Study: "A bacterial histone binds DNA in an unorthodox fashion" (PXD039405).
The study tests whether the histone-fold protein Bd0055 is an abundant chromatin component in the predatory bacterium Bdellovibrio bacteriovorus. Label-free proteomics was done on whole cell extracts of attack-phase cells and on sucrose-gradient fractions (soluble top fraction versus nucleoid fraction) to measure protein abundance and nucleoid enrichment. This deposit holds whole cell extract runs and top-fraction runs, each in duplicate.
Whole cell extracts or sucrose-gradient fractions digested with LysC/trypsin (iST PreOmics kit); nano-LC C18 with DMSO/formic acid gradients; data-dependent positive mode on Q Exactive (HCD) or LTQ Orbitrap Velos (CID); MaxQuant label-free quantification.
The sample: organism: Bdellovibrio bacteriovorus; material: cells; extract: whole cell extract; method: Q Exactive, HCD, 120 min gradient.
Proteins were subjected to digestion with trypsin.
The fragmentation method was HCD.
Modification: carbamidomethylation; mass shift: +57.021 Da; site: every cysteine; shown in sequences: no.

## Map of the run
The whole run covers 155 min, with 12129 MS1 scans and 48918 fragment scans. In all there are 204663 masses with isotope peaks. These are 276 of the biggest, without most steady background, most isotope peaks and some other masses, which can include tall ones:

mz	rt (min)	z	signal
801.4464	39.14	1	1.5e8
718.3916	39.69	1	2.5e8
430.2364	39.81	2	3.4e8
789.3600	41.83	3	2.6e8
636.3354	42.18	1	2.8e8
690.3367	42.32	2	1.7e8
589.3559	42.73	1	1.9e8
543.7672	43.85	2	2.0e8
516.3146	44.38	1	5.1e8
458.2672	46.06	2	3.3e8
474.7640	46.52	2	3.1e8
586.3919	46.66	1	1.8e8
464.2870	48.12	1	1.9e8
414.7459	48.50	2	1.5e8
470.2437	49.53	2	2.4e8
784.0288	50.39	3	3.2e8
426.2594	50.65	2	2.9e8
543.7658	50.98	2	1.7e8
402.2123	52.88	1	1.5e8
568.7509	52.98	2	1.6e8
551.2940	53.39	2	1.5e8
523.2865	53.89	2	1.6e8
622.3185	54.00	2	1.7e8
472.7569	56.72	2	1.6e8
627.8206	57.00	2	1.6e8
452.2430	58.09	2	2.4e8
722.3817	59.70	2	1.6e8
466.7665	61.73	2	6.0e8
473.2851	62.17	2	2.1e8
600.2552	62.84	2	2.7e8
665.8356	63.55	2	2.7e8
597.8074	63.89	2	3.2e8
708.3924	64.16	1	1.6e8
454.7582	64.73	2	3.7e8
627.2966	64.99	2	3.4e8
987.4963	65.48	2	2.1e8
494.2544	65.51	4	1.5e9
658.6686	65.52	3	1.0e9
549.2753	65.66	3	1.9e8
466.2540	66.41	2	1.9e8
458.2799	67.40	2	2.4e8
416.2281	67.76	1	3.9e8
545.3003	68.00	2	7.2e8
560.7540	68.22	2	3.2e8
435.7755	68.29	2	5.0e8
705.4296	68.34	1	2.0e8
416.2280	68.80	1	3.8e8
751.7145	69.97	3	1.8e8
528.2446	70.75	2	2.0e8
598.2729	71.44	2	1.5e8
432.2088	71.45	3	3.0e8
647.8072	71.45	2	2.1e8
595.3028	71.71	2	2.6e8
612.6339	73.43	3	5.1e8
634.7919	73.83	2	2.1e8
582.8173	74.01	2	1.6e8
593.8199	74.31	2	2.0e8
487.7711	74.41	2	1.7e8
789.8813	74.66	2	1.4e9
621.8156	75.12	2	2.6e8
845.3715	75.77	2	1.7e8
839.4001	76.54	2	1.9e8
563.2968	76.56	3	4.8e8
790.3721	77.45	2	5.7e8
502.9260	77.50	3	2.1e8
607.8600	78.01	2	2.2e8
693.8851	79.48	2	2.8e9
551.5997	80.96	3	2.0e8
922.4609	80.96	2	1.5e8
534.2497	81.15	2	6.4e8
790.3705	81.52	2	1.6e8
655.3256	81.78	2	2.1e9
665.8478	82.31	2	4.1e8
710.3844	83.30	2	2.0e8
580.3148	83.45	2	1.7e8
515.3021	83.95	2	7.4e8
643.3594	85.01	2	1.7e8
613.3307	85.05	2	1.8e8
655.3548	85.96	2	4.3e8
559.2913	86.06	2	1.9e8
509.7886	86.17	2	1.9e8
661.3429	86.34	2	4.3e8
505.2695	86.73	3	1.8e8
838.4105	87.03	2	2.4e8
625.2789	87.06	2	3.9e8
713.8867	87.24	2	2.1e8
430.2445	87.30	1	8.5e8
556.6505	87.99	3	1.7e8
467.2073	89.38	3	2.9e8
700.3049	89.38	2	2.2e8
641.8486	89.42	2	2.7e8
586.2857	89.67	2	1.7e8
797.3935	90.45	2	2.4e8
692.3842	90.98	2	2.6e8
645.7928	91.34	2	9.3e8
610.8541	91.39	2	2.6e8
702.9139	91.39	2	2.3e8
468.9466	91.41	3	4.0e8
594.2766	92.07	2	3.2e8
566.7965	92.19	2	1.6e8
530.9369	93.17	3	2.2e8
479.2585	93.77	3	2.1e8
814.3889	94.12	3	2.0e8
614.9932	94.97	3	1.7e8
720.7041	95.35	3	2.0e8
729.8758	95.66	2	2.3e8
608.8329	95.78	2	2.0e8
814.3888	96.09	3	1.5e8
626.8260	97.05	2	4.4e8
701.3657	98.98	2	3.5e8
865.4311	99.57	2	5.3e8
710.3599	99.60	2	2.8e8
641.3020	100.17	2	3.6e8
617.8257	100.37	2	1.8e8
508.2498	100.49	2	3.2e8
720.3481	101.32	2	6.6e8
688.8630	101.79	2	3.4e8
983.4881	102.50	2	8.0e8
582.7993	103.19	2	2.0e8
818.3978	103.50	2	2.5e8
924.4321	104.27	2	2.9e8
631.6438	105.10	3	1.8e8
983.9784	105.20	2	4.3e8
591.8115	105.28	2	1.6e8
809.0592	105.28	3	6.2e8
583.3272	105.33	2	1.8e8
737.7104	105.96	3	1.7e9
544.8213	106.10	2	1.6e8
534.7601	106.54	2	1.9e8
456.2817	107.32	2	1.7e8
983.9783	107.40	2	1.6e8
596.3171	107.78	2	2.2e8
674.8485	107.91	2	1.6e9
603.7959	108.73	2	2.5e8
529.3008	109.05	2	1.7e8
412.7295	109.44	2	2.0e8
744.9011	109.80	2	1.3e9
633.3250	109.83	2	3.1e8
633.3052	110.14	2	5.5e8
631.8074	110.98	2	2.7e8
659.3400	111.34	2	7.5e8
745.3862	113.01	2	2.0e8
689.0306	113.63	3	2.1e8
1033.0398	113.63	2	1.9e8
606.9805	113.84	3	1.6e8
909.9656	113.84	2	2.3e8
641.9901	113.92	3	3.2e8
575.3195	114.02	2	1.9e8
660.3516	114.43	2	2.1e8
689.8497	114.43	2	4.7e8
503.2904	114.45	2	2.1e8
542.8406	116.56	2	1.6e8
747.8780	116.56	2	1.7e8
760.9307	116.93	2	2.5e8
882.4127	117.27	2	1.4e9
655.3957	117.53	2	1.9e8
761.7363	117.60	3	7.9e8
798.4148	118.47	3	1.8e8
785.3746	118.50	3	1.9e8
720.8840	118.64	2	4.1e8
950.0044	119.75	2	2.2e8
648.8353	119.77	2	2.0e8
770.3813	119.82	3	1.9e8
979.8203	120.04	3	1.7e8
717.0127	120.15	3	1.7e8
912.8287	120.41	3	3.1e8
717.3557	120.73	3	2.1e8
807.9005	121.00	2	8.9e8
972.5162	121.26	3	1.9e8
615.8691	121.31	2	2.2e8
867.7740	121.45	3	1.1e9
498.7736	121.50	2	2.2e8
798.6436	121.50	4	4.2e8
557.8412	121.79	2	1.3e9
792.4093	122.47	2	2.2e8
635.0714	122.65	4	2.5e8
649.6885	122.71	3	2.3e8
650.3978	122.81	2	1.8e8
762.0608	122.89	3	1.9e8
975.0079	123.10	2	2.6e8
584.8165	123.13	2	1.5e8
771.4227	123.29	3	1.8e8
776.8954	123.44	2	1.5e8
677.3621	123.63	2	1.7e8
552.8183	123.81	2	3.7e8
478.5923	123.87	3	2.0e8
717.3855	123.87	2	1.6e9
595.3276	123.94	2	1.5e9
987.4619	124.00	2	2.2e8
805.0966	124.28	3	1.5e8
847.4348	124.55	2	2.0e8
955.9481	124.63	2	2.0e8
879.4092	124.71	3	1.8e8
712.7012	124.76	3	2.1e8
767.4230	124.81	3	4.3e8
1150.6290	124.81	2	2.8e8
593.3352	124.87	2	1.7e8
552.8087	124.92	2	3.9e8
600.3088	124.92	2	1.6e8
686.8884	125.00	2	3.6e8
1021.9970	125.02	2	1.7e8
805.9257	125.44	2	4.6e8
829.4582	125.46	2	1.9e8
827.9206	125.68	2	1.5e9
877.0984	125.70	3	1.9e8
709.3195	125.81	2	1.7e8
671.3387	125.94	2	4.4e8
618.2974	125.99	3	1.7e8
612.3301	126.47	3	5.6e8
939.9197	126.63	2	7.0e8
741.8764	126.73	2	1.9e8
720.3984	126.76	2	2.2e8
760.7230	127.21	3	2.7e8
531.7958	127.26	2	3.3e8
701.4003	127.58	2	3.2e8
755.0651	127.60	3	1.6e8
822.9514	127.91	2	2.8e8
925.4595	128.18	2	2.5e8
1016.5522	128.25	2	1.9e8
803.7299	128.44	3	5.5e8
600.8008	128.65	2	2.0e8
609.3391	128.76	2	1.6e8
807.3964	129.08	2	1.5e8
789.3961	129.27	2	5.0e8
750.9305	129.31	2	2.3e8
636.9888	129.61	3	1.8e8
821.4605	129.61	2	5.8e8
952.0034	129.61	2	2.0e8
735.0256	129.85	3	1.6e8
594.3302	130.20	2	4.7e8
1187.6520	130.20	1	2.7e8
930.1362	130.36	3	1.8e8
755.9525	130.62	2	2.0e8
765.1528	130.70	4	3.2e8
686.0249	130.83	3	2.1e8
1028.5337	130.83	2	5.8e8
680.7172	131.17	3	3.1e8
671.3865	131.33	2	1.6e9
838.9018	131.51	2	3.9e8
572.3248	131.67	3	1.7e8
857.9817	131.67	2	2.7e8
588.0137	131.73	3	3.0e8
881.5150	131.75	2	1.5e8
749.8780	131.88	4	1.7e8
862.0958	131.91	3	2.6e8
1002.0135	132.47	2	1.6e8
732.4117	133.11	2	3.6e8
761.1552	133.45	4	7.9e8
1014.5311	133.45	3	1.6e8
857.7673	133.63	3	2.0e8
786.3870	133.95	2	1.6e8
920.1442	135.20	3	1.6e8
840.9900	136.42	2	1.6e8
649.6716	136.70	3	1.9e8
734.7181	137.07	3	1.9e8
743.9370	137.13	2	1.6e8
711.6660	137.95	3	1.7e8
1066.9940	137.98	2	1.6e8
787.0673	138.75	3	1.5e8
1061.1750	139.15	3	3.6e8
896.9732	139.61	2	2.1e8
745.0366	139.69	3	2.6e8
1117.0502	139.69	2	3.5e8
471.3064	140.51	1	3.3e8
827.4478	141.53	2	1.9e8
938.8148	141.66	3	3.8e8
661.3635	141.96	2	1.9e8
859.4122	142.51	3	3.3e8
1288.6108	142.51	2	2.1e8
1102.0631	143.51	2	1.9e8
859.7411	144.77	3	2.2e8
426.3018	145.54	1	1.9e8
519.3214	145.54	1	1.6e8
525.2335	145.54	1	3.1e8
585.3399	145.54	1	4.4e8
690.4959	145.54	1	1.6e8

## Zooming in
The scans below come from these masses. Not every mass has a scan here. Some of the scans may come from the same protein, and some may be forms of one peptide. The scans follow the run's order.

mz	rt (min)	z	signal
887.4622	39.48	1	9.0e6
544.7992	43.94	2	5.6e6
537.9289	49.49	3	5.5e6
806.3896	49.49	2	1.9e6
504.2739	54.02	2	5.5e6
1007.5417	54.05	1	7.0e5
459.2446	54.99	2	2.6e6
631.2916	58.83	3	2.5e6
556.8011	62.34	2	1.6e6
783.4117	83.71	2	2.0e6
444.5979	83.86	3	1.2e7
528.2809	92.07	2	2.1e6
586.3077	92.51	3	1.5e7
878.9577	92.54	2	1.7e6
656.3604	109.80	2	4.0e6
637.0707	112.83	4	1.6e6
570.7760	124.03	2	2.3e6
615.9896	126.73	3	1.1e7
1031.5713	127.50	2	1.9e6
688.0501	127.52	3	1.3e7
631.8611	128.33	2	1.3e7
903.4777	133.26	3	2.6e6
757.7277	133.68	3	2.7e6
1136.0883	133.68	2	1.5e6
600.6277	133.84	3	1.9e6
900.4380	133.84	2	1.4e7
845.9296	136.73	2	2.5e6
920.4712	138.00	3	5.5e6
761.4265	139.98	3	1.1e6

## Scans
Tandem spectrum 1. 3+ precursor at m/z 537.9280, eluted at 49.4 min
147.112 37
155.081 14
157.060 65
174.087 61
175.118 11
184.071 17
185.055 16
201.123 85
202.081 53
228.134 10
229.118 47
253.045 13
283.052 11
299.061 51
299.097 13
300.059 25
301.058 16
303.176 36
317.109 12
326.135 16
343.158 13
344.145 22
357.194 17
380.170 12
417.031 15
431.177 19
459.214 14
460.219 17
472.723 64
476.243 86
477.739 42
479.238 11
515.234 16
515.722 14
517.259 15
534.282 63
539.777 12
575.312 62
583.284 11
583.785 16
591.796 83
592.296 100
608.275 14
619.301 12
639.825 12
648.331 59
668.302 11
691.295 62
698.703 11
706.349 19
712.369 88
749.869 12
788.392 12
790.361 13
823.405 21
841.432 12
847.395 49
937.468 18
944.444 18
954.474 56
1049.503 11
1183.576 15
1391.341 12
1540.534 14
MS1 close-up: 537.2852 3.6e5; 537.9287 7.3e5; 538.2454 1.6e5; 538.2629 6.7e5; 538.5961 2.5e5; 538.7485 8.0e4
Fragment ions: 147.112 y(1) +K, 476.243 y(4) +NNT, 575.312 y(5) +V, 712.369 y(6) +H, 954.474 y(8) +NQ, 477.739 y(8)++, 534.282 y(9)++ +I, 591.796 y(10)++ +D, 648.331 y(11)++ +L, 202.081 b(2) +NS, 317.109 b(3) +D, 459.214 y(4)-NH3, 823.405 y(7)-NH3, 583.284 y(10)-NH3++, 639.825 y(11)-NH3++, 184.071 b(2)-H2O, 185.055 b(2)-NH3, 299.097 b(3)-H2O, 174.087 a(2), 201.123 internal DL-CO, 228.134 internal IN, 229.118 internal DL, 343.158 internal DIN, 344.145 internal DLD, 431.177 internal SDLD, 592.296 y(10)++ 13C
Top hit: NSDLDINQHVNNTK
Match probability: 0.99
Could also be: none in contention
Source protein: Uncharacterized protein (Bd2498, Q6MKA8)

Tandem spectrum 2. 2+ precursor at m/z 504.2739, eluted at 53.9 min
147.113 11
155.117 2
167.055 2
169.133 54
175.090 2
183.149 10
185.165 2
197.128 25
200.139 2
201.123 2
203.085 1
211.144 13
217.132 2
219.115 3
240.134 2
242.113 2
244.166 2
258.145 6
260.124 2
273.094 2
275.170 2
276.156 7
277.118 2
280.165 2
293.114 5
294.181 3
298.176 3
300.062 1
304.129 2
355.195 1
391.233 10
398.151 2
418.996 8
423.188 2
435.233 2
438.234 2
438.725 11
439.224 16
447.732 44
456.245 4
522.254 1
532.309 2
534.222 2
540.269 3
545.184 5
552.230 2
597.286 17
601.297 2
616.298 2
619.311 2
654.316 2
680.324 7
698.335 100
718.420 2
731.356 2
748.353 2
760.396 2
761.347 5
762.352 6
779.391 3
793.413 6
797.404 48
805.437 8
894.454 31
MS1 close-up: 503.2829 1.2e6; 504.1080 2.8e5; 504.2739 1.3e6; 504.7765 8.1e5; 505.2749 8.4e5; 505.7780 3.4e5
Fragment ions: 147.113 y(1) +K, 276.156 y(2) +E, 439.224 y(3) +Y, 540.269 y(4) +T, 597.286 y(5) +G, 698.335 y(6) +T, 797.404 y(7) +V, 894.454 y(8) +P, 447.732 y(8)++, 211.144 b(2) +IP, 258.145 y(2)-H2O, 522.254 y(4)-H2O, 680.324 y(6)-H2O, 779.391 y(7)-H2O, 438.725 y(8)-H2O++, 183.149 a(2), 169.133 internal PV-CO, 197.128 internal PV, 201.123 internal VT, 242.113 internal TGT-H2O, 260.124 internal TGT, 280.165 internal PVT-H2O, 293.114 internal YE, 298.176 internal PVT, 355.195 internal PVTG, 423.188 internal TGTY, 456.245 internal PVTGT, 619.311 internal PVTGTY
Top hit: IPVTGTYEK
Match probability: 0.99
Could also be: none in contention
Source protein: Uncharacterized protein (Bd2498, Q6MKA8)

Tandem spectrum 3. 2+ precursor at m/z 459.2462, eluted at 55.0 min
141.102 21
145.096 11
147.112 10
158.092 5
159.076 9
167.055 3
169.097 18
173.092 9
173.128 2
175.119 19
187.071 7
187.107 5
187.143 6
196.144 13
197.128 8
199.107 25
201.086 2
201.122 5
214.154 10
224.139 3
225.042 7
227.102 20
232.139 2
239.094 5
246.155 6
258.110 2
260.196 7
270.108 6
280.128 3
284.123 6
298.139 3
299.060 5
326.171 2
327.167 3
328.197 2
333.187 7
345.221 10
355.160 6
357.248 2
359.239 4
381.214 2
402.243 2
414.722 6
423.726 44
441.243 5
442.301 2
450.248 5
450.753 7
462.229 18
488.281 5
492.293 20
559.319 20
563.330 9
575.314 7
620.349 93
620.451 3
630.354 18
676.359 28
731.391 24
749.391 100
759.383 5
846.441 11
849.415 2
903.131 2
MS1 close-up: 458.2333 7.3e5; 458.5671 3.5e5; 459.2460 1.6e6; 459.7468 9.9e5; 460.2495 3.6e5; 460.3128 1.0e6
Fragment ions: 175.119 y(1) +R, 246.155 y(2) +A, 345.221 y(3) +V, 492.293 y(4) +F, 563.330 y(5) +A, 620.349 y(6) +G, 749.391 y(7) +E, 846.441 y(8) +P, 423.726 y(8)++, 169.097 b(2) +AP, 298.139 b(3) +E, 355.160 b(4) +G, 158.092 y(1)-NH3, 328.197 y(3)-NH3, 414.722 y(8)-H2O++, 280.128 b(3)-H2O, 141.102 a(2), 327.167 a(4), 159.076 internal EG-CO, 187.071 internal EG, 199.107 internal PE-CO, 227.102 internal PE, 284.123 internal PEG
Top hit: APEGAFVAR
Match probability: 0.99
Could also be: none in contention
Source protein: Uncharacterized protein (Bd2498, Q6MKA8)
Likely also present: QITIETGR, 2+, precursor 459.26. Ions: 232.139 y(2), 333.187 y(3), 462.229 y(4), 575.314 y(5), 676.359 y(6)

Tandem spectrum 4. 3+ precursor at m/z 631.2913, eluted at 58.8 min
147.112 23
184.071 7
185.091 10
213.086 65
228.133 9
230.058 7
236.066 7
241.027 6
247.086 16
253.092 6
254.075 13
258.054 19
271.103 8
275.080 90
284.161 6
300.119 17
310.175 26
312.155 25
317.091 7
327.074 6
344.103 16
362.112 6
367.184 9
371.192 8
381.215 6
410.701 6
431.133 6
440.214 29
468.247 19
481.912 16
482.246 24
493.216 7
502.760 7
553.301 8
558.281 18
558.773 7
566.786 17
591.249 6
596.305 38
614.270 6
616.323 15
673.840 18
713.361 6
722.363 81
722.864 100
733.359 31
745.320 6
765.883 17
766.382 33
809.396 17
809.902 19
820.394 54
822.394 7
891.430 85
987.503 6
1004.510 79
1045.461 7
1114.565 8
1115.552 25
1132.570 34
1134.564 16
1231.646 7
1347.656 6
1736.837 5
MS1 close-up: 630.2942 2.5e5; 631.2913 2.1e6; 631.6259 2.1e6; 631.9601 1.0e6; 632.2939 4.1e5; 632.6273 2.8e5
Fragment ions: 147.112 y(1) +K, 310.175 y(2) +Y, 381.215 y(3) +A, 468.247 y(4) +S, 596.305 y(6) +GA, 733.359 y(7) +H, 367.184 y(7)++, 820.394 y(8) +S, 410.701 y(8)++, 891.430 y(9) +A, 1004.510 y(10) +L, 502.760 y(10)++, 1132.570 y(11) +Q, 566.786 y(11)++, 1231.646 y(12) +V, 616.323 y(12)++, 673.840 y(13)++ +D, 722.363 y(14)++ +P, 765.883 y(15)++ +S, 809.396 y(16)++ +S, 275.080 b(2) +NC, 362.112 b(3) +S, 1114.565 y(11)-H2O, 1115.552 y(11)-NH3, 558.281 y(11)-NH3++, 713.361 y(14)-H2O++, 258.054 b(2)-NH3, 344.103 b(3)-H2O, 431.133 b(4)-H2O, 247.086 a(2), 185.091 internal SP, 213.086 internal PD, 228.133 internal VQ, 300.119 internal SPD, 312.155 internal PDV, 440.214 internal PDVQ, 553.301 internal PDVQL, 722.864 y(14)++ 13C, 809.902 y(16)++ 13C
Top hit: NCSSPDVQLASHGASAYK
Match probability: 0.99
Could also be: none in contention
Source protein: Uncharacterized protein (Bd2498, Q6MKA8)

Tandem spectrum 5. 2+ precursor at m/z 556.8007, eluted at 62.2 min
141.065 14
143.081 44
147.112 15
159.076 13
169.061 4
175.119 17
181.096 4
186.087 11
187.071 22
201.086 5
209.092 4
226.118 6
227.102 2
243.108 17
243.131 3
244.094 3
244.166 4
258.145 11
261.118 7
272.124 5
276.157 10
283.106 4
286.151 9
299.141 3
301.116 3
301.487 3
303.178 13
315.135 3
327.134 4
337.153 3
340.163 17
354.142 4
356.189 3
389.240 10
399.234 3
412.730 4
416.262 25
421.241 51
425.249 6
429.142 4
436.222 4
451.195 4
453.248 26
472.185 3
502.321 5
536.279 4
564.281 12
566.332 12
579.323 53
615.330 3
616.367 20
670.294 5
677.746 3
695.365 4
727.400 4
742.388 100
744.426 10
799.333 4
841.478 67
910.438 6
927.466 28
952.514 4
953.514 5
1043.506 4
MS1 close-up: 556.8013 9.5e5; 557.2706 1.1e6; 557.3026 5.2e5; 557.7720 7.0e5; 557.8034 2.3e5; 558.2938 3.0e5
Fragment ions: 147.112 y(1) +K, 276.157 y(2) +E, 389.240 y(3) +I, 502.321 y(4) +L, 616.367 y(5) +N, 744.426 y(6) +Q, 841.478 y(7) +P, 421.241 y(7)++, 143.081 b(2) +AA, 272.124 b(3) +E, 258.145 y(2)-H2O, 727.400 y(6)-NH3, 412.730 y(7)-NH3++, 952.514 y(8)-H2O, 340.163 internal PQN, 453.248 internal PQNL, 566.332 internal PQNLI
Top hit: AAEPQNLIEK
Match probability: 0.99
Could also be: none in contention
Source protein: rRNA methyltransferase (Bd0690, Q6MPZ8)
Likely also present: ADGQYYLQR, 2+, precursor 557.27. Ions: 175.119 y(1), 187.071 b(2), 244.094 b(3), 303.178 y(2), 416.262 y(3), 579.323 y(4), 742.388 y(5), 927.466 y(7)

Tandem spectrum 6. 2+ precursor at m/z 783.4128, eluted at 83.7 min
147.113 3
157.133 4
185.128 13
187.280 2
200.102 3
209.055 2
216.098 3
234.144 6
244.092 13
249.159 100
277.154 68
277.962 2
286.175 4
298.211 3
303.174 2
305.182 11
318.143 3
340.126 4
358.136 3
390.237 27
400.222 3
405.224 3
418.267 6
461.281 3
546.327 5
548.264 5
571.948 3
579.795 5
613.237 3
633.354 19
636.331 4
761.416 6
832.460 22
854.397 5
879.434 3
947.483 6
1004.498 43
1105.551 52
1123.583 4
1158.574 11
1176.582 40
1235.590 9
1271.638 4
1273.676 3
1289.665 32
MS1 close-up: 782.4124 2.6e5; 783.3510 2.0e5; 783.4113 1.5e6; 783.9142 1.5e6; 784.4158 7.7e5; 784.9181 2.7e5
Fragment ions: 147.113 y(1) +K, 234.144 y(2) +S, 305.182 y(3) +A, 418.267 y(4) +L, 546.327 y(5) +Q, 633.354 y(6) +S, 761.416 y(7) +Q, 832.460 y(8) +A, 947.483 y(9) +D, 1004.498 y(10) +G, 1105.551 y(11) +T, 1176.582 y(12) +A, 1289.665 y(13) +L, 277.154 b(2) +YI, 390.237 b(3) +L, 461.281 b(4) +A, 1158.574 y(12)-H2O, 579.795 y(12)-H2O++, 1271.638 y(13)-H2O, 636.331 y(13)-H2O++, 249.159 a(2), 157.133 internal LA-CO, 185.128 internal LA, 200.102 internal AQ, 216.098 internal QS, 244.092 internal GDA, 286.175 internal LAT, 298.211 internal ILA, 400.222 internal SQLA
Top hit: YILATGDAQSQLASK
Match probability: 0.99
Could also be: none in contention
Source protein: Serine protease/subtilase (Bd1283, Q6MNH2)

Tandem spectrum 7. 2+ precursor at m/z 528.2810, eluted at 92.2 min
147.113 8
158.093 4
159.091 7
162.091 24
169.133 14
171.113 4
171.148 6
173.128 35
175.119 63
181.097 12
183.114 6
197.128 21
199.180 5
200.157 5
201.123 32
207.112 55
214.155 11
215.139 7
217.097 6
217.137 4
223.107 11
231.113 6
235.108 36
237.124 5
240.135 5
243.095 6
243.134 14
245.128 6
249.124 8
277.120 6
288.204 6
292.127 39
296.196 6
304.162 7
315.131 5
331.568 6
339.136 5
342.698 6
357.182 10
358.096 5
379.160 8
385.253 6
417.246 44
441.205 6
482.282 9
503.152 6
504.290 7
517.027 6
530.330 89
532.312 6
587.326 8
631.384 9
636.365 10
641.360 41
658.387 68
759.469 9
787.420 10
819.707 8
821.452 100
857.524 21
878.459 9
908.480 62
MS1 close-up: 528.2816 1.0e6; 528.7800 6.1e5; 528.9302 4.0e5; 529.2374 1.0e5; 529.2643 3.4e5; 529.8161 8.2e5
Fragment ions: 175.119 y(1) +R, 304.162 y(2) +E, 417.246 y(3) +I, 530.330 y(4) +L, 658.387 y(5) +Q, 821.452 y(6) +Y, 908.480 y(7) +S, 235.108 b(2) +FS, 158.093 y(1)-NH3, 641.360 y(5)-NH3, 217.097 b(2)-H2O, 207.112 a(2), 215.139 internal IE-CO, 243.134 internal IE, 292.127 internal YQ, 379.160 internal SYQ
Top hit: FSYQLIER
Match probability: 0.99
Could also be: none in contention
Source protein: rRNA methyltransferase (Bd0690, Q6MPZ8)

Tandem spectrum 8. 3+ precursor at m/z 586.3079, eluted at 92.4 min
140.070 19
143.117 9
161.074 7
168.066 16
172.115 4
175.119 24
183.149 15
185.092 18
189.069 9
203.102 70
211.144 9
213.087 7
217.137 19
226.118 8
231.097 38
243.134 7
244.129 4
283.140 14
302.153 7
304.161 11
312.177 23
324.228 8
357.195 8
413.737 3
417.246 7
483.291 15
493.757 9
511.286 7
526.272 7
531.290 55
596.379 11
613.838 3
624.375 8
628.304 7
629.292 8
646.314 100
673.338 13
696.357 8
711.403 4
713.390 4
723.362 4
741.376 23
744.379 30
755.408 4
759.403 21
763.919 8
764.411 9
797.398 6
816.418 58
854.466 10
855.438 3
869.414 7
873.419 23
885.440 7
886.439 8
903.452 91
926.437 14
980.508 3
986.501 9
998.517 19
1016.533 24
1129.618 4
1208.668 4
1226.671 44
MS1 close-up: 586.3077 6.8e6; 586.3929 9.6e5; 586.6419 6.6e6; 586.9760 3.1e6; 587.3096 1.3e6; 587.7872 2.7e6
Fragment ions: 175.119 y(1) +R, 304.161 y(2) +E, 417.246 y(3) +L, 531.290 y(4) +N, 646.314 y(5) +D, 759.403 y(6) +I, 816.418 y(7) +G, 903.452 y(8) +S, 1016.533 y(9) +L, 1129.618 y(10) +I, 1226.671 y(11) +P, 613.838 y(11)++, 763.919 y(14)++ +GDK, 231.097 b(2) +TE, 741.376 b(7), 854.466 b(8) +L, 998.517 b(10) +SG, 629.292 y(5)-NH3, 885.440 y(8)-H2O, 1208.668 y(11)-H2O, 755.408 y(14)-NH3++, 213.087 b(2)-H2O, 723.362 b(7)-H2O, 980.508 b(10)-H2O, 203.102 a(2), 183.149 internal PI-CO, 211.144 internal PI, 243.134 internal LE, 244.129 internal DK, 324.228 internal PIL, 886.439 y(8)-H2O 13C
Top hit: TEGDKPILSGIDNLER
Match probability: 0.99
Could also be: none in contention
Source protein: Adventurous gliding motility protein X (aglX, Q6MRA9)

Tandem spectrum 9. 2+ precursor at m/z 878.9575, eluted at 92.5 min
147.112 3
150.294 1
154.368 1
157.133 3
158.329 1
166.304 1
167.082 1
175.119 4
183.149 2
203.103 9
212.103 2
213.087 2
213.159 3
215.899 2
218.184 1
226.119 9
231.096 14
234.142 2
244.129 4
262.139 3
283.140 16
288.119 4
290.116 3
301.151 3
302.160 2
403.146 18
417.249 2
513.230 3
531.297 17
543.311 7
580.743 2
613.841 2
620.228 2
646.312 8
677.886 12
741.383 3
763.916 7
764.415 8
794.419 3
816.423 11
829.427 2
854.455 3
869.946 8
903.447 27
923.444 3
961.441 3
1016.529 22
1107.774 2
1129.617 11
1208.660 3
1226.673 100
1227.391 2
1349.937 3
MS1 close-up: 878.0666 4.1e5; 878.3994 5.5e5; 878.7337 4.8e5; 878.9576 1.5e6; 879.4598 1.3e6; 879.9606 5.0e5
Same neutral mass as scan 8, at another charge and at about the same time. Shared peaks include that scan's y(5), y(7), y(8), y(9), y(10), y(11), y(11)++ and y(14)++.
Fragment ions: 175.119 y(1) +R, 417.249 y(3) +LE, 531.297 y(4) +N, 646.312 y(5) +D, 816.423 y(7) +GI, 903.447 y(8) +S, 1016.529 y(9) +L, 1129.617 y(10) +I, 1226.673 y(11) +P, 613.841 y(11)++, 677.886 y(12)++ +K, 763.916 y(14)++ +GD, 231.096 b(2) +TE, 288.119 b(3) +G, 403.146 b(4) +D, 741.383 b(7) +KPI, 854.455 b(8) +L, 1208.660 y(11)-H2O, 213.087 b(2)-H2O, 513.230 b(5)-H2O, 203.103 a(2), 869.946 p-H2O++, 244.129 internal DK, 301.151 internal GDK, 764.415 y(14)++ 13C
Top hit: TEGDKPILSGIDNLER
Match probability: 0.99
Could also be: none in contention
Source protein: Adventurous gliding motility protein X (aglX, Q6MRA9)

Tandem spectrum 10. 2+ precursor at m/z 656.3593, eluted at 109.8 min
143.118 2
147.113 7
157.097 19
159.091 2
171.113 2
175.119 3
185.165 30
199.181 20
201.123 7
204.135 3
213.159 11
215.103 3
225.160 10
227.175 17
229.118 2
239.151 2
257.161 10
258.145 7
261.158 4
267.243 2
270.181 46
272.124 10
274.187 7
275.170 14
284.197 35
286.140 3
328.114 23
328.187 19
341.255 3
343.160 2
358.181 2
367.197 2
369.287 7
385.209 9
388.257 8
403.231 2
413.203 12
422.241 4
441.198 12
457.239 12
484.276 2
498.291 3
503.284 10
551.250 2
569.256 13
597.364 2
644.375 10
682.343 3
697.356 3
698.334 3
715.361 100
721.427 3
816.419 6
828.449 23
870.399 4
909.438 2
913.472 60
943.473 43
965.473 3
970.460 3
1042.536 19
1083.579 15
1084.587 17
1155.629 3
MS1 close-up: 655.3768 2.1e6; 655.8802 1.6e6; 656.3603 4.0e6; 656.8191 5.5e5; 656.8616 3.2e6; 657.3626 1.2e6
Fragment ions: 147.113 y(1) +K, 275.170 y(2) +Q, 388.257 y(3) +I, 503.284 y(4) +D, 715.361 y(6) +PD, 358.181 y(6)++, 828.449 y(7) +I, 943.473 y(8) +D, 1042.536 y(9) +V, 1155.629 y(10) +L, 157.097 b(2) +GV, 270.181 b(3) +L, 484.276 b(5) +VD, 597.364 b(6) +I, 257.161 y(2)-H2O, 258.145 y(2)-NH3, 697.356 y(6)-H2O, 698.334 y(6)-NH3, 185.165 internal VL-CO, 201.123 internal DI-CO, 213.159 internal VL, 215.103 internal VD, 229.118 internal DI, 328.114 internal PDD, 328.187 internal LVD, 441.198 internal DIPD, 569.256 internal PDDIQ
Top hit: GVLVDIPDDIQK
Match probability: 0.99
Could also be: none in contention
Source protein: rRNA methyltransferase (Bd0690, Q6MPZ8)
Likely also present: LIGLPGDQIEVR, 2+, precursor 655.38. Ions: 175.119 y(1), 227.175 b(2), 274.187 y(2), 284.197 b(3), 403.231 y(3), 644.375 y(5), 816.419 y(7), 913.472 y(8), 1083.579 y(10)

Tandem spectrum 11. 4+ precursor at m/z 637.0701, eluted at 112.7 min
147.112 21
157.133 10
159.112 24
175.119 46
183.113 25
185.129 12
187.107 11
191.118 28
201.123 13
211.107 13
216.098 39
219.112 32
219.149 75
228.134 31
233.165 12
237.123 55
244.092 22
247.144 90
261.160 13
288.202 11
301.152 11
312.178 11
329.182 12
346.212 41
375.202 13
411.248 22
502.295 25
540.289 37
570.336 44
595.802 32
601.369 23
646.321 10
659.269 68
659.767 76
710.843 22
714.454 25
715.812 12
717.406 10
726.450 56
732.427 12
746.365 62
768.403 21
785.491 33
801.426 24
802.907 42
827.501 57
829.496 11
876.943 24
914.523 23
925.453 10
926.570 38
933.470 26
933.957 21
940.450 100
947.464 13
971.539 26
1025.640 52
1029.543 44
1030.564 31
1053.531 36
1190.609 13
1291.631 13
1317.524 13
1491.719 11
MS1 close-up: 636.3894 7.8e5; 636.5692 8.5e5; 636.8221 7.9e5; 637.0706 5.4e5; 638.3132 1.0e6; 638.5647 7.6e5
Fragment ions: 175.119 y(1) +R, 312.178 y(2) +H, 411.248 y(3) +V, 540.289 y(4) +E, 768.403 y(6) +EV, 940.450 y(8) +GD, 1053.531 y(9) +L, 1190.609 y(10) +H, 595.802 y(10)++, 1291.631 y(11) +T, 646.321 y(11)++, 710.843 y(12)++ +E, 1491.719 y(13) +A, 746.365 y(13)++, 802.907 y(14)++ +L, 933.470 y(16)++ +NF, 228.134 b(2) +LN, 329.182 b(3) +T, 211.107 b(2)-NH3, 301.152 internal SVN, 375.202 internal NFL
Top hit: LNTYSVNFLAETHLGDEVEVHR isolated at M+2
Match probability: 0.98
Could also be: none in contention
Source protein: Uncharacterized protein (Bd2498, Q6MKA8)

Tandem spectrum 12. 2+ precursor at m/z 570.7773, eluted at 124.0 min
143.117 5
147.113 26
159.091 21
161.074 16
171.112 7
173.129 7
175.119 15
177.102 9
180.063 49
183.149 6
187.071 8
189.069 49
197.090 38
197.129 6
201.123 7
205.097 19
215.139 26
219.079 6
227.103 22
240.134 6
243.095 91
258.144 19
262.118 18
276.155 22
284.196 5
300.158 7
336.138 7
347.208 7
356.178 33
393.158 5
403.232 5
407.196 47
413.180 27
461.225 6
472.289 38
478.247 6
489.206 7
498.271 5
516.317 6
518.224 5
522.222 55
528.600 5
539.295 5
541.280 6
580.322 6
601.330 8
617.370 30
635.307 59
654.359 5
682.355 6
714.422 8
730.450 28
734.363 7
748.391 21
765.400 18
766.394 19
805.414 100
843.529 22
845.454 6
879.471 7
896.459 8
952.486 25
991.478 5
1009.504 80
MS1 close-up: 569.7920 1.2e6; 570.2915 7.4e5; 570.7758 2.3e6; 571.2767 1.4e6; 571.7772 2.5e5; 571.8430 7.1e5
Fragment ions: 147.113 y(1) +K, 276.155 y(2) +E, 407.196 y(3) +M, 522.222 y(4) +D, 635.307 y(5) +L, 748.391 y(6) +L, 805.414 y(7) +G, 952.486 y(8) +F, 1009.504 y(9) +G, 189.069 b(2) +MG, 336.138 b(3) +F, 393.158 b(4) +G, 258.144 y(2)-H2O, 161.074 a(2), 143.117 internal GL-CO, 171.112 internal GL, 177.102 internal GF-CO, 205.097 internal GF, 262.118 internal GFG, 284.196 internal GLL
Top hit: MGFGLLDMEK
Match probability: 0.99
Could also be: none in contention
Source protein: Uncharacterized protein (Bd2498, Q6MKA8)

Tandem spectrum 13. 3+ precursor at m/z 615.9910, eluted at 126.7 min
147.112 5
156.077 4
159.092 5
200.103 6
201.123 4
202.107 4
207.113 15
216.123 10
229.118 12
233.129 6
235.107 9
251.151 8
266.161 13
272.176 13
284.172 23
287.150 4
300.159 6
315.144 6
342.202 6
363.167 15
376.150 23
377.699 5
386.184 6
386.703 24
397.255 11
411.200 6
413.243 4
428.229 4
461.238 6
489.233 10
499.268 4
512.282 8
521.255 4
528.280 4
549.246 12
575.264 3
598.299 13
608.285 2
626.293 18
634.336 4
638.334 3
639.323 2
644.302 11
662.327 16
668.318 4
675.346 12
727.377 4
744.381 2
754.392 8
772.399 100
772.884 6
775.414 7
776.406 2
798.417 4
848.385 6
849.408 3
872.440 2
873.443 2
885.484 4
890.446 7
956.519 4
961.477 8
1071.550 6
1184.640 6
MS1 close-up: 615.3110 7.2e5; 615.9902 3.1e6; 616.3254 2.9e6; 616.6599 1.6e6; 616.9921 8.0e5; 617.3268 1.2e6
Fragment ions: 147.112 y(1) +K, 284.172 y(2) +H, 397.255 y(3) +L, 512.282 y(4) +D, 675.346 y(5) +Y, 772.399 y(6) +P, 386.703 y(6)++, 885.484 y(7) +I, 956.519 y(8) +A, 1071.550 y(9) +D, 1184.640 y(10) +L, 235.107 b(2) +YA, 363.167 b(3) +Q, 549.246 b(4) +W, 662.327 b(5) +I, 775.414 b(6) +L, 890.446 b(7) +D, 961.477 b(8) +A, 266.161 y(2)-H2O, 754.392 y(6)-H2O, 377.699 y(6)-H2O++, 207.113 a(2), 634.336 a(5), 200.103 internal AQ, 201.123 internal LD-CO, 229.118 internal LD, 251.151 internal LH, 287.150 internal QW-CO, 315.144 internal QW, 342.202 internal ILD, 376.150 internal PYD, 386.184 internal AQW, 428.229 internal QWI, 489.233 internal IPYD, 499.268 internal AQWI, 528.280 internal WILD, 626.293 internal PYDLH, 159.092 W immonium
Top hit: YAQWILDAIPYDLHK
Match probability: 0.99
Could also be: none in contention
Source protein: Uncharacterized protein (Bd2498, Q6MKA8)

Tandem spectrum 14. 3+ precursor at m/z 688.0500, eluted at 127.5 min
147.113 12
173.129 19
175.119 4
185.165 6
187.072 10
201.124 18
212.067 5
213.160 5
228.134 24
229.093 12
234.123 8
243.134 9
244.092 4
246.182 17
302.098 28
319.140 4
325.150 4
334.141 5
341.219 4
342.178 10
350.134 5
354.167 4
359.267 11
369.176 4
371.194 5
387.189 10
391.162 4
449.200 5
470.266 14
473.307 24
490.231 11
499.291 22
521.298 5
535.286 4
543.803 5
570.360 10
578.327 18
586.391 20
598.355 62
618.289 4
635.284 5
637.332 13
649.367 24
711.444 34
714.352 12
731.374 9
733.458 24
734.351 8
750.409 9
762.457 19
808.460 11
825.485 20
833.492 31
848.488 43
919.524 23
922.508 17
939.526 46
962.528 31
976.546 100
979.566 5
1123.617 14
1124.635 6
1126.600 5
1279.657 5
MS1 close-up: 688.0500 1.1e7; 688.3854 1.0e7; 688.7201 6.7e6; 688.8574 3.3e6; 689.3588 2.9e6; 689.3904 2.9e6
Fragment ions: 147.113 y(1) +K, 246.182 y(2) +V, 359.267 y(3) +I, 473.307 y(4) +N, 586.391 y(5) +L, 733.458 y(6) +F, 848.488 y(7) +D, 919.524 y(8) +A, 976.546 y(9) +G, 1123.617 y(10) +F, 499.291 b(4), 598.355 b(5) +V, 711.444 b(6) +L, 825.485 b(7) +N, 939.526 b(8) +N, 470.266 b(8)++, 543.803 b(9)++ +F, 369.176 b(3)-NH3, 808.460 b(7)-NH3, 922.508 b(8)-NH3, 535.286 b(9)-NH3++, 1126.600 b(10)-NH3, 570.360 a(5), 185.165 internal IV-CO, 187.072 internal AD, 213.160 internal IV, 228.134 internal LN, 229.093 internal NN, 243.134 internal EI, 244.092 internal GAD, 319.140 internal NFG, 334.141 internal ADF, 341.219 internal LNI, 342.178 internal LNN, 371.194 internal QEI, 391.162 internal FGAD, 490.231 internal DFLN
Top hit: KQEIVLNNFGADFLNIVK
Match probability: 0.99
Could also be: none in contention
Source protein: Adventurous gliding motility protein X (aglX, Q6MRA9)

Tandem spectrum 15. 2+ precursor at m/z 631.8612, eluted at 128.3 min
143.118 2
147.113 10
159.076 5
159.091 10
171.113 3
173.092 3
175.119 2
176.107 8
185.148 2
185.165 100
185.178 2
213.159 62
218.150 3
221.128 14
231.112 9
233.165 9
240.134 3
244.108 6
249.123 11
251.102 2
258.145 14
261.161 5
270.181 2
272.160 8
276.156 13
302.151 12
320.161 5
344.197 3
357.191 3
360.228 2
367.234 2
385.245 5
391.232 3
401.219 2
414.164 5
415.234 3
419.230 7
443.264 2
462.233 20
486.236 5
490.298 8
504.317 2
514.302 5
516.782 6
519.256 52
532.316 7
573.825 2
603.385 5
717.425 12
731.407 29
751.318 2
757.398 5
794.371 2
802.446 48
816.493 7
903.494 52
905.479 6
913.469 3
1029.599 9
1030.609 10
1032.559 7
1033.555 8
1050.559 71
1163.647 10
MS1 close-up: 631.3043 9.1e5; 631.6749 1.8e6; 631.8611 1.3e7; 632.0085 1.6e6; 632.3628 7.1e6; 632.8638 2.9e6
Fragment ions: 147.113 y(1) +K, 276.156 y(2) +E, 462.233 y(3) +W, 519.256 y(4) +G, 731.407 y(6) +VL, 802.446 y(7) +A, 903.494 y(8) +T, 1050.559 y(9) +F, 1163.647 y(10) +L, 213.159 b(2) +VL, 360.228 b(3) +F, 532.316 b(5) +TA, 258.145 y(2)-H2O, 1032.559 y(9)-H2O, 516.782 y(9)-H2O++, 443.264 b(4)-H2O, 514.302 b(5)-H2O, 185.165 a(2), 504.317 a(5), 143.118 internal AV-CO, 171.113 internal AV, 173.092 internal TA, 221.128 internal FT-CO, 231.112 internal FT-H2O, 233.165 internal LF-CO, 244.108 internal GW, 249.123 internal FT, 261.161 internal LF, 270.181 internal VLG, 272.160 internal TAV, 302.151 internal FTA-H2O, 320.161 internal FTA, 357.191 internal LGW, 385.245 internal TAVL, 419.230 internal FTAV, 486.236 internal LGWE, 159.091 W immonium, 1033.555 y(9)-H2O 13C
Top hit: VLFTAVLGWEK
Match probability: 0.99
Could also be: none in contention
Source protein: Uncharacterized protein (Bd2498, Q6MKA8)

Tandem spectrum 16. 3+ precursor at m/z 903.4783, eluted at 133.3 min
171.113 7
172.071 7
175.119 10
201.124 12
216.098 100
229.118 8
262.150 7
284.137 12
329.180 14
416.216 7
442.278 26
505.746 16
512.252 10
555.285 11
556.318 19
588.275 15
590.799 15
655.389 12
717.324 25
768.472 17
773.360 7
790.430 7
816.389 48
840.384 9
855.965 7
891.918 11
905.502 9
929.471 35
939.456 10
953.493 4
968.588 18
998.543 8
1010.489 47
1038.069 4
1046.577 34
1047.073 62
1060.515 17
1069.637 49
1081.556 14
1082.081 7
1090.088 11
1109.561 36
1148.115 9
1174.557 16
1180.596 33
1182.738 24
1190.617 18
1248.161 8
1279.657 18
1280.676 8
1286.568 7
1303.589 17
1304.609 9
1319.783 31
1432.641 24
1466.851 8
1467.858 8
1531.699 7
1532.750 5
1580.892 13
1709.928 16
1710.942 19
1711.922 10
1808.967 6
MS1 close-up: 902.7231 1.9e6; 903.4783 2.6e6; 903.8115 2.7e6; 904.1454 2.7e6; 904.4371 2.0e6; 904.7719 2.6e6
Fragment ions: 175.119 y(1) +R, 442.278 y(4) +PLG, 556.318 y(5) +N, 655.389 y(6) +V, 768.472 y(7) +L, 968.588 y(9) +SL, 1069.637 y(10) +T, 1319.783 y(12) +HI, 1466.851 y(13) +F, 1580.892 y(14) +N, 1709.928 y(15) +E, 1046.577 y(18)++ +PWV, 1090.088 y(19)++ +S, 1190.617 y(21)++ +SN, 216.098 b(2) +TN, 329.180 b(3) +I, 416.216 b(4) +S, 1038.069 y(18)-NH3++, 512.252 b(5)-H2O, 171.113 internal LG, 201.124 internal IS, 284.137 internal PW, 773.360 internal PWVENF, 1047.073 y(18)++ 13C, 1467.858 y(13) 13C, 1710.942 y(15) 13C
Top hit: TNISNSPWVENFHITSLLVNPLGR
Match probability: 0.99
Could also be: none in contention
Source protein: Uncharacterized protein (Bd2498, Q6MKA8)
Likely also present: DLPNREDVAVAVEENMIVEYYSR, 3+, precursor 904.44. Ions: 229.118 b(2), 262.150 y(2), 588.275 y(4), 717.324 y(5), 816.389 y(6), 840.384 b(7), 929.471 y(7), 939.456 b(8), 1010.489 b(9), 1060.515 y(8), 1109.561 b(10), 1174.557 y(9), 1180.596 b(11), 1279.657 b(12), 1432.641 y(11)

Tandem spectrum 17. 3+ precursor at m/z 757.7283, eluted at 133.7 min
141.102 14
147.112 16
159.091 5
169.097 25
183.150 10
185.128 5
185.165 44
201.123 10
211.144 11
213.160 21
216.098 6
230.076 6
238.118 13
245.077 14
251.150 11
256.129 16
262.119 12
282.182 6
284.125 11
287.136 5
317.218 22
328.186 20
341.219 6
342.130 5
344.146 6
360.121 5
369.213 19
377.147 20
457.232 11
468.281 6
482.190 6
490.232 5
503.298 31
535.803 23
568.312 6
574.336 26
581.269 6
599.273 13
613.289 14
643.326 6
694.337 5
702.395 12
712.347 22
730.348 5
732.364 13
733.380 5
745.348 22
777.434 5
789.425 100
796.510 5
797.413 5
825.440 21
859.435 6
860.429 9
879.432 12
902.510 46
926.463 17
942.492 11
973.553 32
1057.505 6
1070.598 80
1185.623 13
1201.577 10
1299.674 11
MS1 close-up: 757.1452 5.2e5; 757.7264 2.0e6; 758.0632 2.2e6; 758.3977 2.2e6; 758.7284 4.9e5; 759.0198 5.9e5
Fragment ions: 147.112 y(1) +K, 317.218 y(3) +GL, 503.298 y(4) +W, 574.336 y(5) +A, 702.395 y(6) +Q, 789.425 y(7) +S, 902.510 y(8) +I, 973.553 y(9) +A, 1070.598 y(10) +P, 535.803 y(10)++, 1185.623 y(11) +D, 1299.674 y(12) +N, 859.435 y(16)++, 213.160 b(2) +VI, 328.186 b(3) +D, 457.232 b(4) +E, 712.347 b(7) +PSA, 825.440 b(8) +L, 1201.577 b(11) +FND, 694.337 b(7)-H2O, 185.165 a(2), 141.102 internal PA-CO, 169.097 internal PA, 185.128 internal AL, 201.123 internal IS, 216.098 internal SQ, 230.076 internal ND, 238.118 internal PSA-H2O, 245.077 internal DE, 256.129 internal PSA, 262.119 internal FN, 282.182 internal PAI, 284.125 internal DPA, 287.136 internal SQA, 342.130 internal DEP, 369.213 internal PSAL, 377.147 internal FND, 490.232 internal LFND, 568.312 internal PAISQA, 159.091 W immonium
Top hit: VIDEPSALFNDPAISQAWGLK
Match probability: 0.99
Could also be: none in contention
Source protein: Serine protease/subtilase (Bd1283, Q6MNH2)

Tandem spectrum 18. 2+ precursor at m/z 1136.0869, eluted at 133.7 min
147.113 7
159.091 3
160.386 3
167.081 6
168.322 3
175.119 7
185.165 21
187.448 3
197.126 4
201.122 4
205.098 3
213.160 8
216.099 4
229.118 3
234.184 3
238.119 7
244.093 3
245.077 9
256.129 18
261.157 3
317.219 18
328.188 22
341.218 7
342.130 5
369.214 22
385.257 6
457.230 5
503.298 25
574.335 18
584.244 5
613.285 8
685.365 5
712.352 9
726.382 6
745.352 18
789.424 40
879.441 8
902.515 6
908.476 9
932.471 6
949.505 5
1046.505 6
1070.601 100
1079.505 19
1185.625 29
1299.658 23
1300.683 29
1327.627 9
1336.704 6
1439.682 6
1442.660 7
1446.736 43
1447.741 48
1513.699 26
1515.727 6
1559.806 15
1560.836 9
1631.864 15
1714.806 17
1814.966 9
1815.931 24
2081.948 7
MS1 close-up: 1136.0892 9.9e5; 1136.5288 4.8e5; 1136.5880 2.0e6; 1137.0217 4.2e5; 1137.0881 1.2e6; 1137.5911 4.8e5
The same neutral mass as scan 17, at another charge and at about the same time. The peaks in common include that scan's y(3), y(4), y(5), y(7), y(8), y(10), y(11) and y(12).
Fragment ions: 147.113 y(1) +K, 317.219 y(3) +GL, 503.298 y(4) +W, 574.335 y(5) +A, 789.424 y(7) +SQ, 902.515 y(8) +I, 1070.601 y(10) +PA, 1185.625 y(11) +D, 1299.658 y(12) +N, 1446.736 y(13) +F, 213.160 b(2) +VI, 328.188 b(3) +D, 457.230 b(4) +E, 712.352 b(7) +PSA, 685.365 y(6)-NH3, 185.165 a(2), 201.122 internal IS, 216.099 internal SQ, 229.118 internal ID, 238.119 internal PSA-H2O, 245.077 internal DE, 256.129 internal PSA, 342.130 internal DEP, 369.214 internal PSAL, 159.091 W immonium, 1447.741 y(13) 13C
Top hit: VIDEPSALFNDPAISQAWGLK
Match probability: 0.99
Could also be: none in contention
Source protein: Serine protease/subtilase (Bd1283, Q6MNH2)

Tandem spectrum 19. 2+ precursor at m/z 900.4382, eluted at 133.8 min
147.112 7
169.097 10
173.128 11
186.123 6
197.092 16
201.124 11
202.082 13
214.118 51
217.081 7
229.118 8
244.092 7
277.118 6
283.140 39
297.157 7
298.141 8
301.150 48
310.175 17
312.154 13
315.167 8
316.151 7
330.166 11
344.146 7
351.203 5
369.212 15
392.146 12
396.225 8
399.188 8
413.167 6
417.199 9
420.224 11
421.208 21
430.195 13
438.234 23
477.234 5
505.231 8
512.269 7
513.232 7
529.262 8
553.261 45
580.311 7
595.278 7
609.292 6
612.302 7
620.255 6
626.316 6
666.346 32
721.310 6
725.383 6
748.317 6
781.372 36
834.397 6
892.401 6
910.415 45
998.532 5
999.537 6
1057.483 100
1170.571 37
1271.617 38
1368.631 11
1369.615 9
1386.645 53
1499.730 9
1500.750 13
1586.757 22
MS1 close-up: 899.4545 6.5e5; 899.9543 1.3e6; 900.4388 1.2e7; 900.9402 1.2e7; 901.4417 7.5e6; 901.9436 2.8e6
Fragment ions: 147.112 y(1) +K, 310.175 y(2) +Y, 438.234 y(3) +Q, 553.261 y(4) +D, 666.346 y(5) +I, 781.372 y(6) +D, 910.415 y(7) +E, 1057.483 y(8) +F, 1170.571 y(9) +L, 1271.617 y(10) +T, 1386.645 y(11) +D, 1499.730 y(12) +L, 1586.757 y(13) +S, 214.118 b(2) +VN, 301.150 b(3) +S, 529.262 b(5) +LD, 420.224 y(3)-H2O, 421.208 y(3)-NH3, 892.401 y(7)-H2O, 1368.631 y(11)-H2O, 1369.615 y(11)-NH3, 197.092 b(2)-NH3, 283.140 b(3)-H2O, 396.225 b(4)-H2O, 612.302 b(6)-H2O, 725.383 b(7)-H2O, 186.123 a(2), 173.128 internal SL-CO, 201.124 internal SL, 202.082 internal NS, 217.081 internal DT, 229.118 internal LD, 244.092 internal DQ, 277.118 internal FE, 297.157 internal NSL-H2O, 298.141 internal SLD-H2O, 312.154 internal LDT-H2O, 315.167 internal NSL, 316.151 internal SLD, 330.166 internal LDT, 344.146 internal DID, 392.146 internal FED, 417.199 internal SLDT, 430.195 internal NSLD, 477.234 internal DTLF, 505.231 internal LFED
Top hit: VNSLDTLFEDIDQYK
Match probability: 0.99
Could also be: none in contention
Source protein: Adventurous gliding motility protein X (aglX, Q6MRA9)

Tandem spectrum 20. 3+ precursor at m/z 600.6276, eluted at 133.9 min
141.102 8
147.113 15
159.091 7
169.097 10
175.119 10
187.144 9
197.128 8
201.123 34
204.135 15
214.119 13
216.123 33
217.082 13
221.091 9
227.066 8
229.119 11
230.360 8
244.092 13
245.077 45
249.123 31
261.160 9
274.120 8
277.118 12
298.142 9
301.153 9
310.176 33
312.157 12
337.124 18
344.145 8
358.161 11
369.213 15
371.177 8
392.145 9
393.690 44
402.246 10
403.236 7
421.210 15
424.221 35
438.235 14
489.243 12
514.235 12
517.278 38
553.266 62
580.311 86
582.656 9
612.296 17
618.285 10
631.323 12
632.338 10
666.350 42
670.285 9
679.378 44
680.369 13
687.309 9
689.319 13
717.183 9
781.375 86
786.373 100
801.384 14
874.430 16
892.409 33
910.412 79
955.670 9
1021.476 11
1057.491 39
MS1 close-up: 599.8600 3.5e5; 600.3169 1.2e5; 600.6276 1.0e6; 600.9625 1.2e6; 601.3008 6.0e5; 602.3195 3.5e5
Same neutral mass as scan 19, at another charge and at about the same time. Shared peaks include that scan's y(1), y(2), y(3), y(4), y(5), y(6), y(7) and y(8).
Fragment ions: 147.113 y(1) +K, 310.176 y(2) +Y, 438.235 y(3) +Q, 553.266 y(4) +D, 666.350 y(5) +I, 781.375 y(6) +D, 910.412 y(7) +E, 1057.491 y(8) +F, 214.119 b(2) +VN, 301.153 b(3) +S, 421.210 y(3)-NH3, 892.409 y(7)-H2O, 612.296 b(6)-H2O, 344.145 internal DID, 358.161 internal EDI, 392.145 internal FED
Top hit: VNSLDTLFEDIDQYK
Match probability: 0.99
Could also be: none in contention
Source protein: Adventurous gliding motility protein X (aglX, Q6MRA9)

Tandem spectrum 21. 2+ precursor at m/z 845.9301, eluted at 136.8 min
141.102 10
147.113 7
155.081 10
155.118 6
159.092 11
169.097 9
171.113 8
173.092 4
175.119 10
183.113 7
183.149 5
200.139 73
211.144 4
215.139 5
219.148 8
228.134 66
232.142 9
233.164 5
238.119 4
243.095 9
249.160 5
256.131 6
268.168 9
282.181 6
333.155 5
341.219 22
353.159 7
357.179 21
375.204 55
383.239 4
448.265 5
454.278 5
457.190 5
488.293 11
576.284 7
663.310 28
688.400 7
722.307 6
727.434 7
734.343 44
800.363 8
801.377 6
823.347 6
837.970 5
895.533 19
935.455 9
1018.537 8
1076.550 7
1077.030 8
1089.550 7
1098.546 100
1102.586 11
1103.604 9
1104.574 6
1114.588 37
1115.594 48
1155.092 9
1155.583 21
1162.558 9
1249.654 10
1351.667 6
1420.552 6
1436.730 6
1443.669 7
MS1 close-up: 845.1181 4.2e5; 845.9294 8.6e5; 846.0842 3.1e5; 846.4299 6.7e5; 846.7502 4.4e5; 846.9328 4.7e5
Fragment ions: 147.113 y(1) +K, 375.204 y(3) +PM, 488.293 y(4) +L, 1102.586 y(10), 1249.654 y(11) +F, 169.097 b(2) +AP, 256.131 b(3) +S, 238.119 b(3)-H2O, 141.102 a(2), 228.134 a(3), 159.092 W immonium
Top hit: APSWFTALEAELPMK
Match probability: 0.98
Could also be: none in contention
Source protein: rRNA methyltransferase (Bd0690, Q6MPZ8)

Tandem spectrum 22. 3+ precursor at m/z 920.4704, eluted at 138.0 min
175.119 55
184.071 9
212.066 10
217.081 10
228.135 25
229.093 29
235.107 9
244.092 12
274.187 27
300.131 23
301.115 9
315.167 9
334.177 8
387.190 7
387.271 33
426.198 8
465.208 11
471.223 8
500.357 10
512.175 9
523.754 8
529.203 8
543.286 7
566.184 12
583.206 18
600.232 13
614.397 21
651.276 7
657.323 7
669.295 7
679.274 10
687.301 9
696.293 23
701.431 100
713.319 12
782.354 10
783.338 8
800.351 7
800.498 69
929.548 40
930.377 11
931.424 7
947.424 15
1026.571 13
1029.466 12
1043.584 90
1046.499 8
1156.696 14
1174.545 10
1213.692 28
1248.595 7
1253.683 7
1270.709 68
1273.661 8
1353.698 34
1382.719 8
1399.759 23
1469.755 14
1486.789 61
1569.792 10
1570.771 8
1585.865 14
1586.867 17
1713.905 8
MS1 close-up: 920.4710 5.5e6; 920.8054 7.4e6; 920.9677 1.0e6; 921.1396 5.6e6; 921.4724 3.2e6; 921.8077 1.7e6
Fragment ions: no ion series assigned
Top hit: not identified

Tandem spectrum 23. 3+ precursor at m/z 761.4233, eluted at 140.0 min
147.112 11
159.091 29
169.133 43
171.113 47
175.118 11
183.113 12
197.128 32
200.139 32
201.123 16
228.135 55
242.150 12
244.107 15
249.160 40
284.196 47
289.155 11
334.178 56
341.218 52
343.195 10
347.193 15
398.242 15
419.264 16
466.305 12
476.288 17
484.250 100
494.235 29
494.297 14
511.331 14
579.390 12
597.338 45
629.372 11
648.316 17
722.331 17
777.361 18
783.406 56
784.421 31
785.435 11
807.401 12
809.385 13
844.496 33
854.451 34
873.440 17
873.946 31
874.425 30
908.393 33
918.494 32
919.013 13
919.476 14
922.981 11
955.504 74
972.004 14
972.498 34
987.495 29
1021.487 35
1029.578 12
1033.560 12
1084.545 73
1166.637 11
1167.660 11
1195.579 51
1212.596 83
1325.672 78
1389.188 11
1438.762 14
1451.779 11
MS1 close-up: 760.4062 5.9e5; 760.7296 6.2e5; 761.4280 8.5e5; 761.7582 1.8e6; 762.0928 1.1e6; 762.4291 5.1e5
Fragment ions: 147.112 y(1) +K, 347.193 y(3) +AE, 484.250 y(4) +H, 597.338 y(5) +I, 783.406 y(6) +W, 854.451 y(7) +A, 955.504 y(8) +T, 1084.545 y(9) +E, 1212.596 y(10) +Q, 1325.672 y(11) +L, 1438.762 y(12) +L, 918.494 y(16)++, 171.113 b(2) +LG, 284.196 b(3) +L, 844.496 b(8), 1195.579 y(10)-NH3, 200.139 internal LN-CO, 228.135 internal LN, 242.150 internal LQ, 334.178 internal GLY, 341.218 internal LLN, 398.242 internal GLLN, 159.091 W immonium
Top hit: LGLYGLLNLLQETAWIHAEK
Match probability: 0.99
Could also be: none in contention
Source protein: Uncharacterized protein (Bd2498, Q6MKA8)

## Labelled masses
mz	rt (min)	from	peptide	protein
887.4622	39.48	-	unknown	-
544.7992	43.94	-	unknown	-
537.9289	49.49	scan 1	NSDLDINQHVNNTK	Uncharacterized protein (Q6MKA8)
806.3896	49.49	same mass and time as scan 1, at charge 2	NSDLDINQHVNNTK	Uncharacterized protein (Q6MKA8)
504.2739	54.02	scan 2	IPVTGTYEK	Uncharacterized protein (Q6MKA8)
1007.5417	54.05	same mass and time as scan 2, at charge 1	IPVTGTYEK	Uncharacterized protein (Q6MKA8)
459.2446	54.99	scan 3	APEGAFVAR	Uncharacterized protein (Q6MKA8)
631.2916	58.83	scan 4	NCSSPDVQLASHGASAYK	Uncharacterized protein (Q6MKA8)
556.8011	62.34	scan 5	AAEPQNLIEK	rRNA methyltransferase (Q6MPZ8)
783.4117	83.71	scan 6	YILATGDAQSQLASK	Serine protease/subtilase (Q6MNH2)
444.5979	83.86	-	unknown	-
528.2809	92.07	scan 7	FSYQLIER	rRNA methyltransferase (Q6MPZ8)
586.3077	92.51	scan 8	TEGDKPILSGIDNLER	aglX
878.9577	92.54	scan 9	TEGDKPILSGIDNLER	aglX
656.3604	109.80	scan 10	GVLVDIPDDIQK	rRNA methyltransferase (Q6MPZ8)
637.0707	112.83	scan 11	LNTYSVNFLAETHLGDEVEVHR isolated at M+2	Uncharacterized protein (Q6MKA8)
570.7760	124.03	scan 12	MGFGLLDMEK	Uncharacterized protein (Q6MKA8)
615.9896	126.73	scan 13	YAQWILDAIPYDLHK	Uncharacterized protein (Q6MKA8)
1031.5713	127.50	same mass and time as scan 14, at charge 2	KQEIVLNNFGADFLNIVK	aglX
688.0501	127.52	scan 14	KQEIVLNNFGADFLNIVK	aglX
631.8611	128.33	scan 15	VLFTAVLGWEK	Uncharacterized protein (Q6MKA8)
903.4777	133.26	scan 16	TNISNSPWVENFHITSLLVNPLGR	Uncharacterized protein (Q6MKA8)
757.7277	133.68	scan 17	VIDEPSALFNDPAISQAWGLK	Serine protease/subtilase (Q6MNH2)
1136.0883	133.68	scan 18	VIDEPSALFNDPAISQAWGLK	Serine protease/subtilase (Q6MNH2)
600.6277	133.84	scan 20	VNSLDTLFEDIDQYK	aglX
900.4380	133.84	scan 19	VNSLDTLFEDIDQYK	aglX
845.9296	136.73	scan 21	APSWFTALEAELPMK	rRNA methyltransferase (Q6MPZ8)
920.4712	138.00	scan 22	unknown	-
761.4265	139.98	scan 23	LGLYGLLNLLQETAWIHAEK	Uncharacterized protein (Q6MKA8)

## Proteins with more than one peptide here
- Scans 1, 2, 3, 4, 11, 12, 13, 15, 16 and 23: 10 peptides of Uncharacterized protein (Bd2498, Q6MKA8). These scans cover residues 2-55, 87-95, 149-157, 165-193, 197-236 and 245-255 of its 257 residues.
- Scans 5, 7, 10 and 21: 4 peptides of rRNA methyltransferase (Bd0690, Q6MPZ8). These scans cover residues 113-130, 236-250 and 313-324 of its 338 residues.
- Scans 6, 17 and 18: 2 peptides of Serine protease/subtilase (Bd1283, Q6MNH2). These scans cover residues 68-88 and 365-379 of its 467 residues.
- Scans 8, 9, 14, 19 and 20: 3 peptides of Adventurous gliding motility protein X (aglX, Q6MRA9). These scans cover residues 74-88, 115-130 and 221-238 of its 245 residues.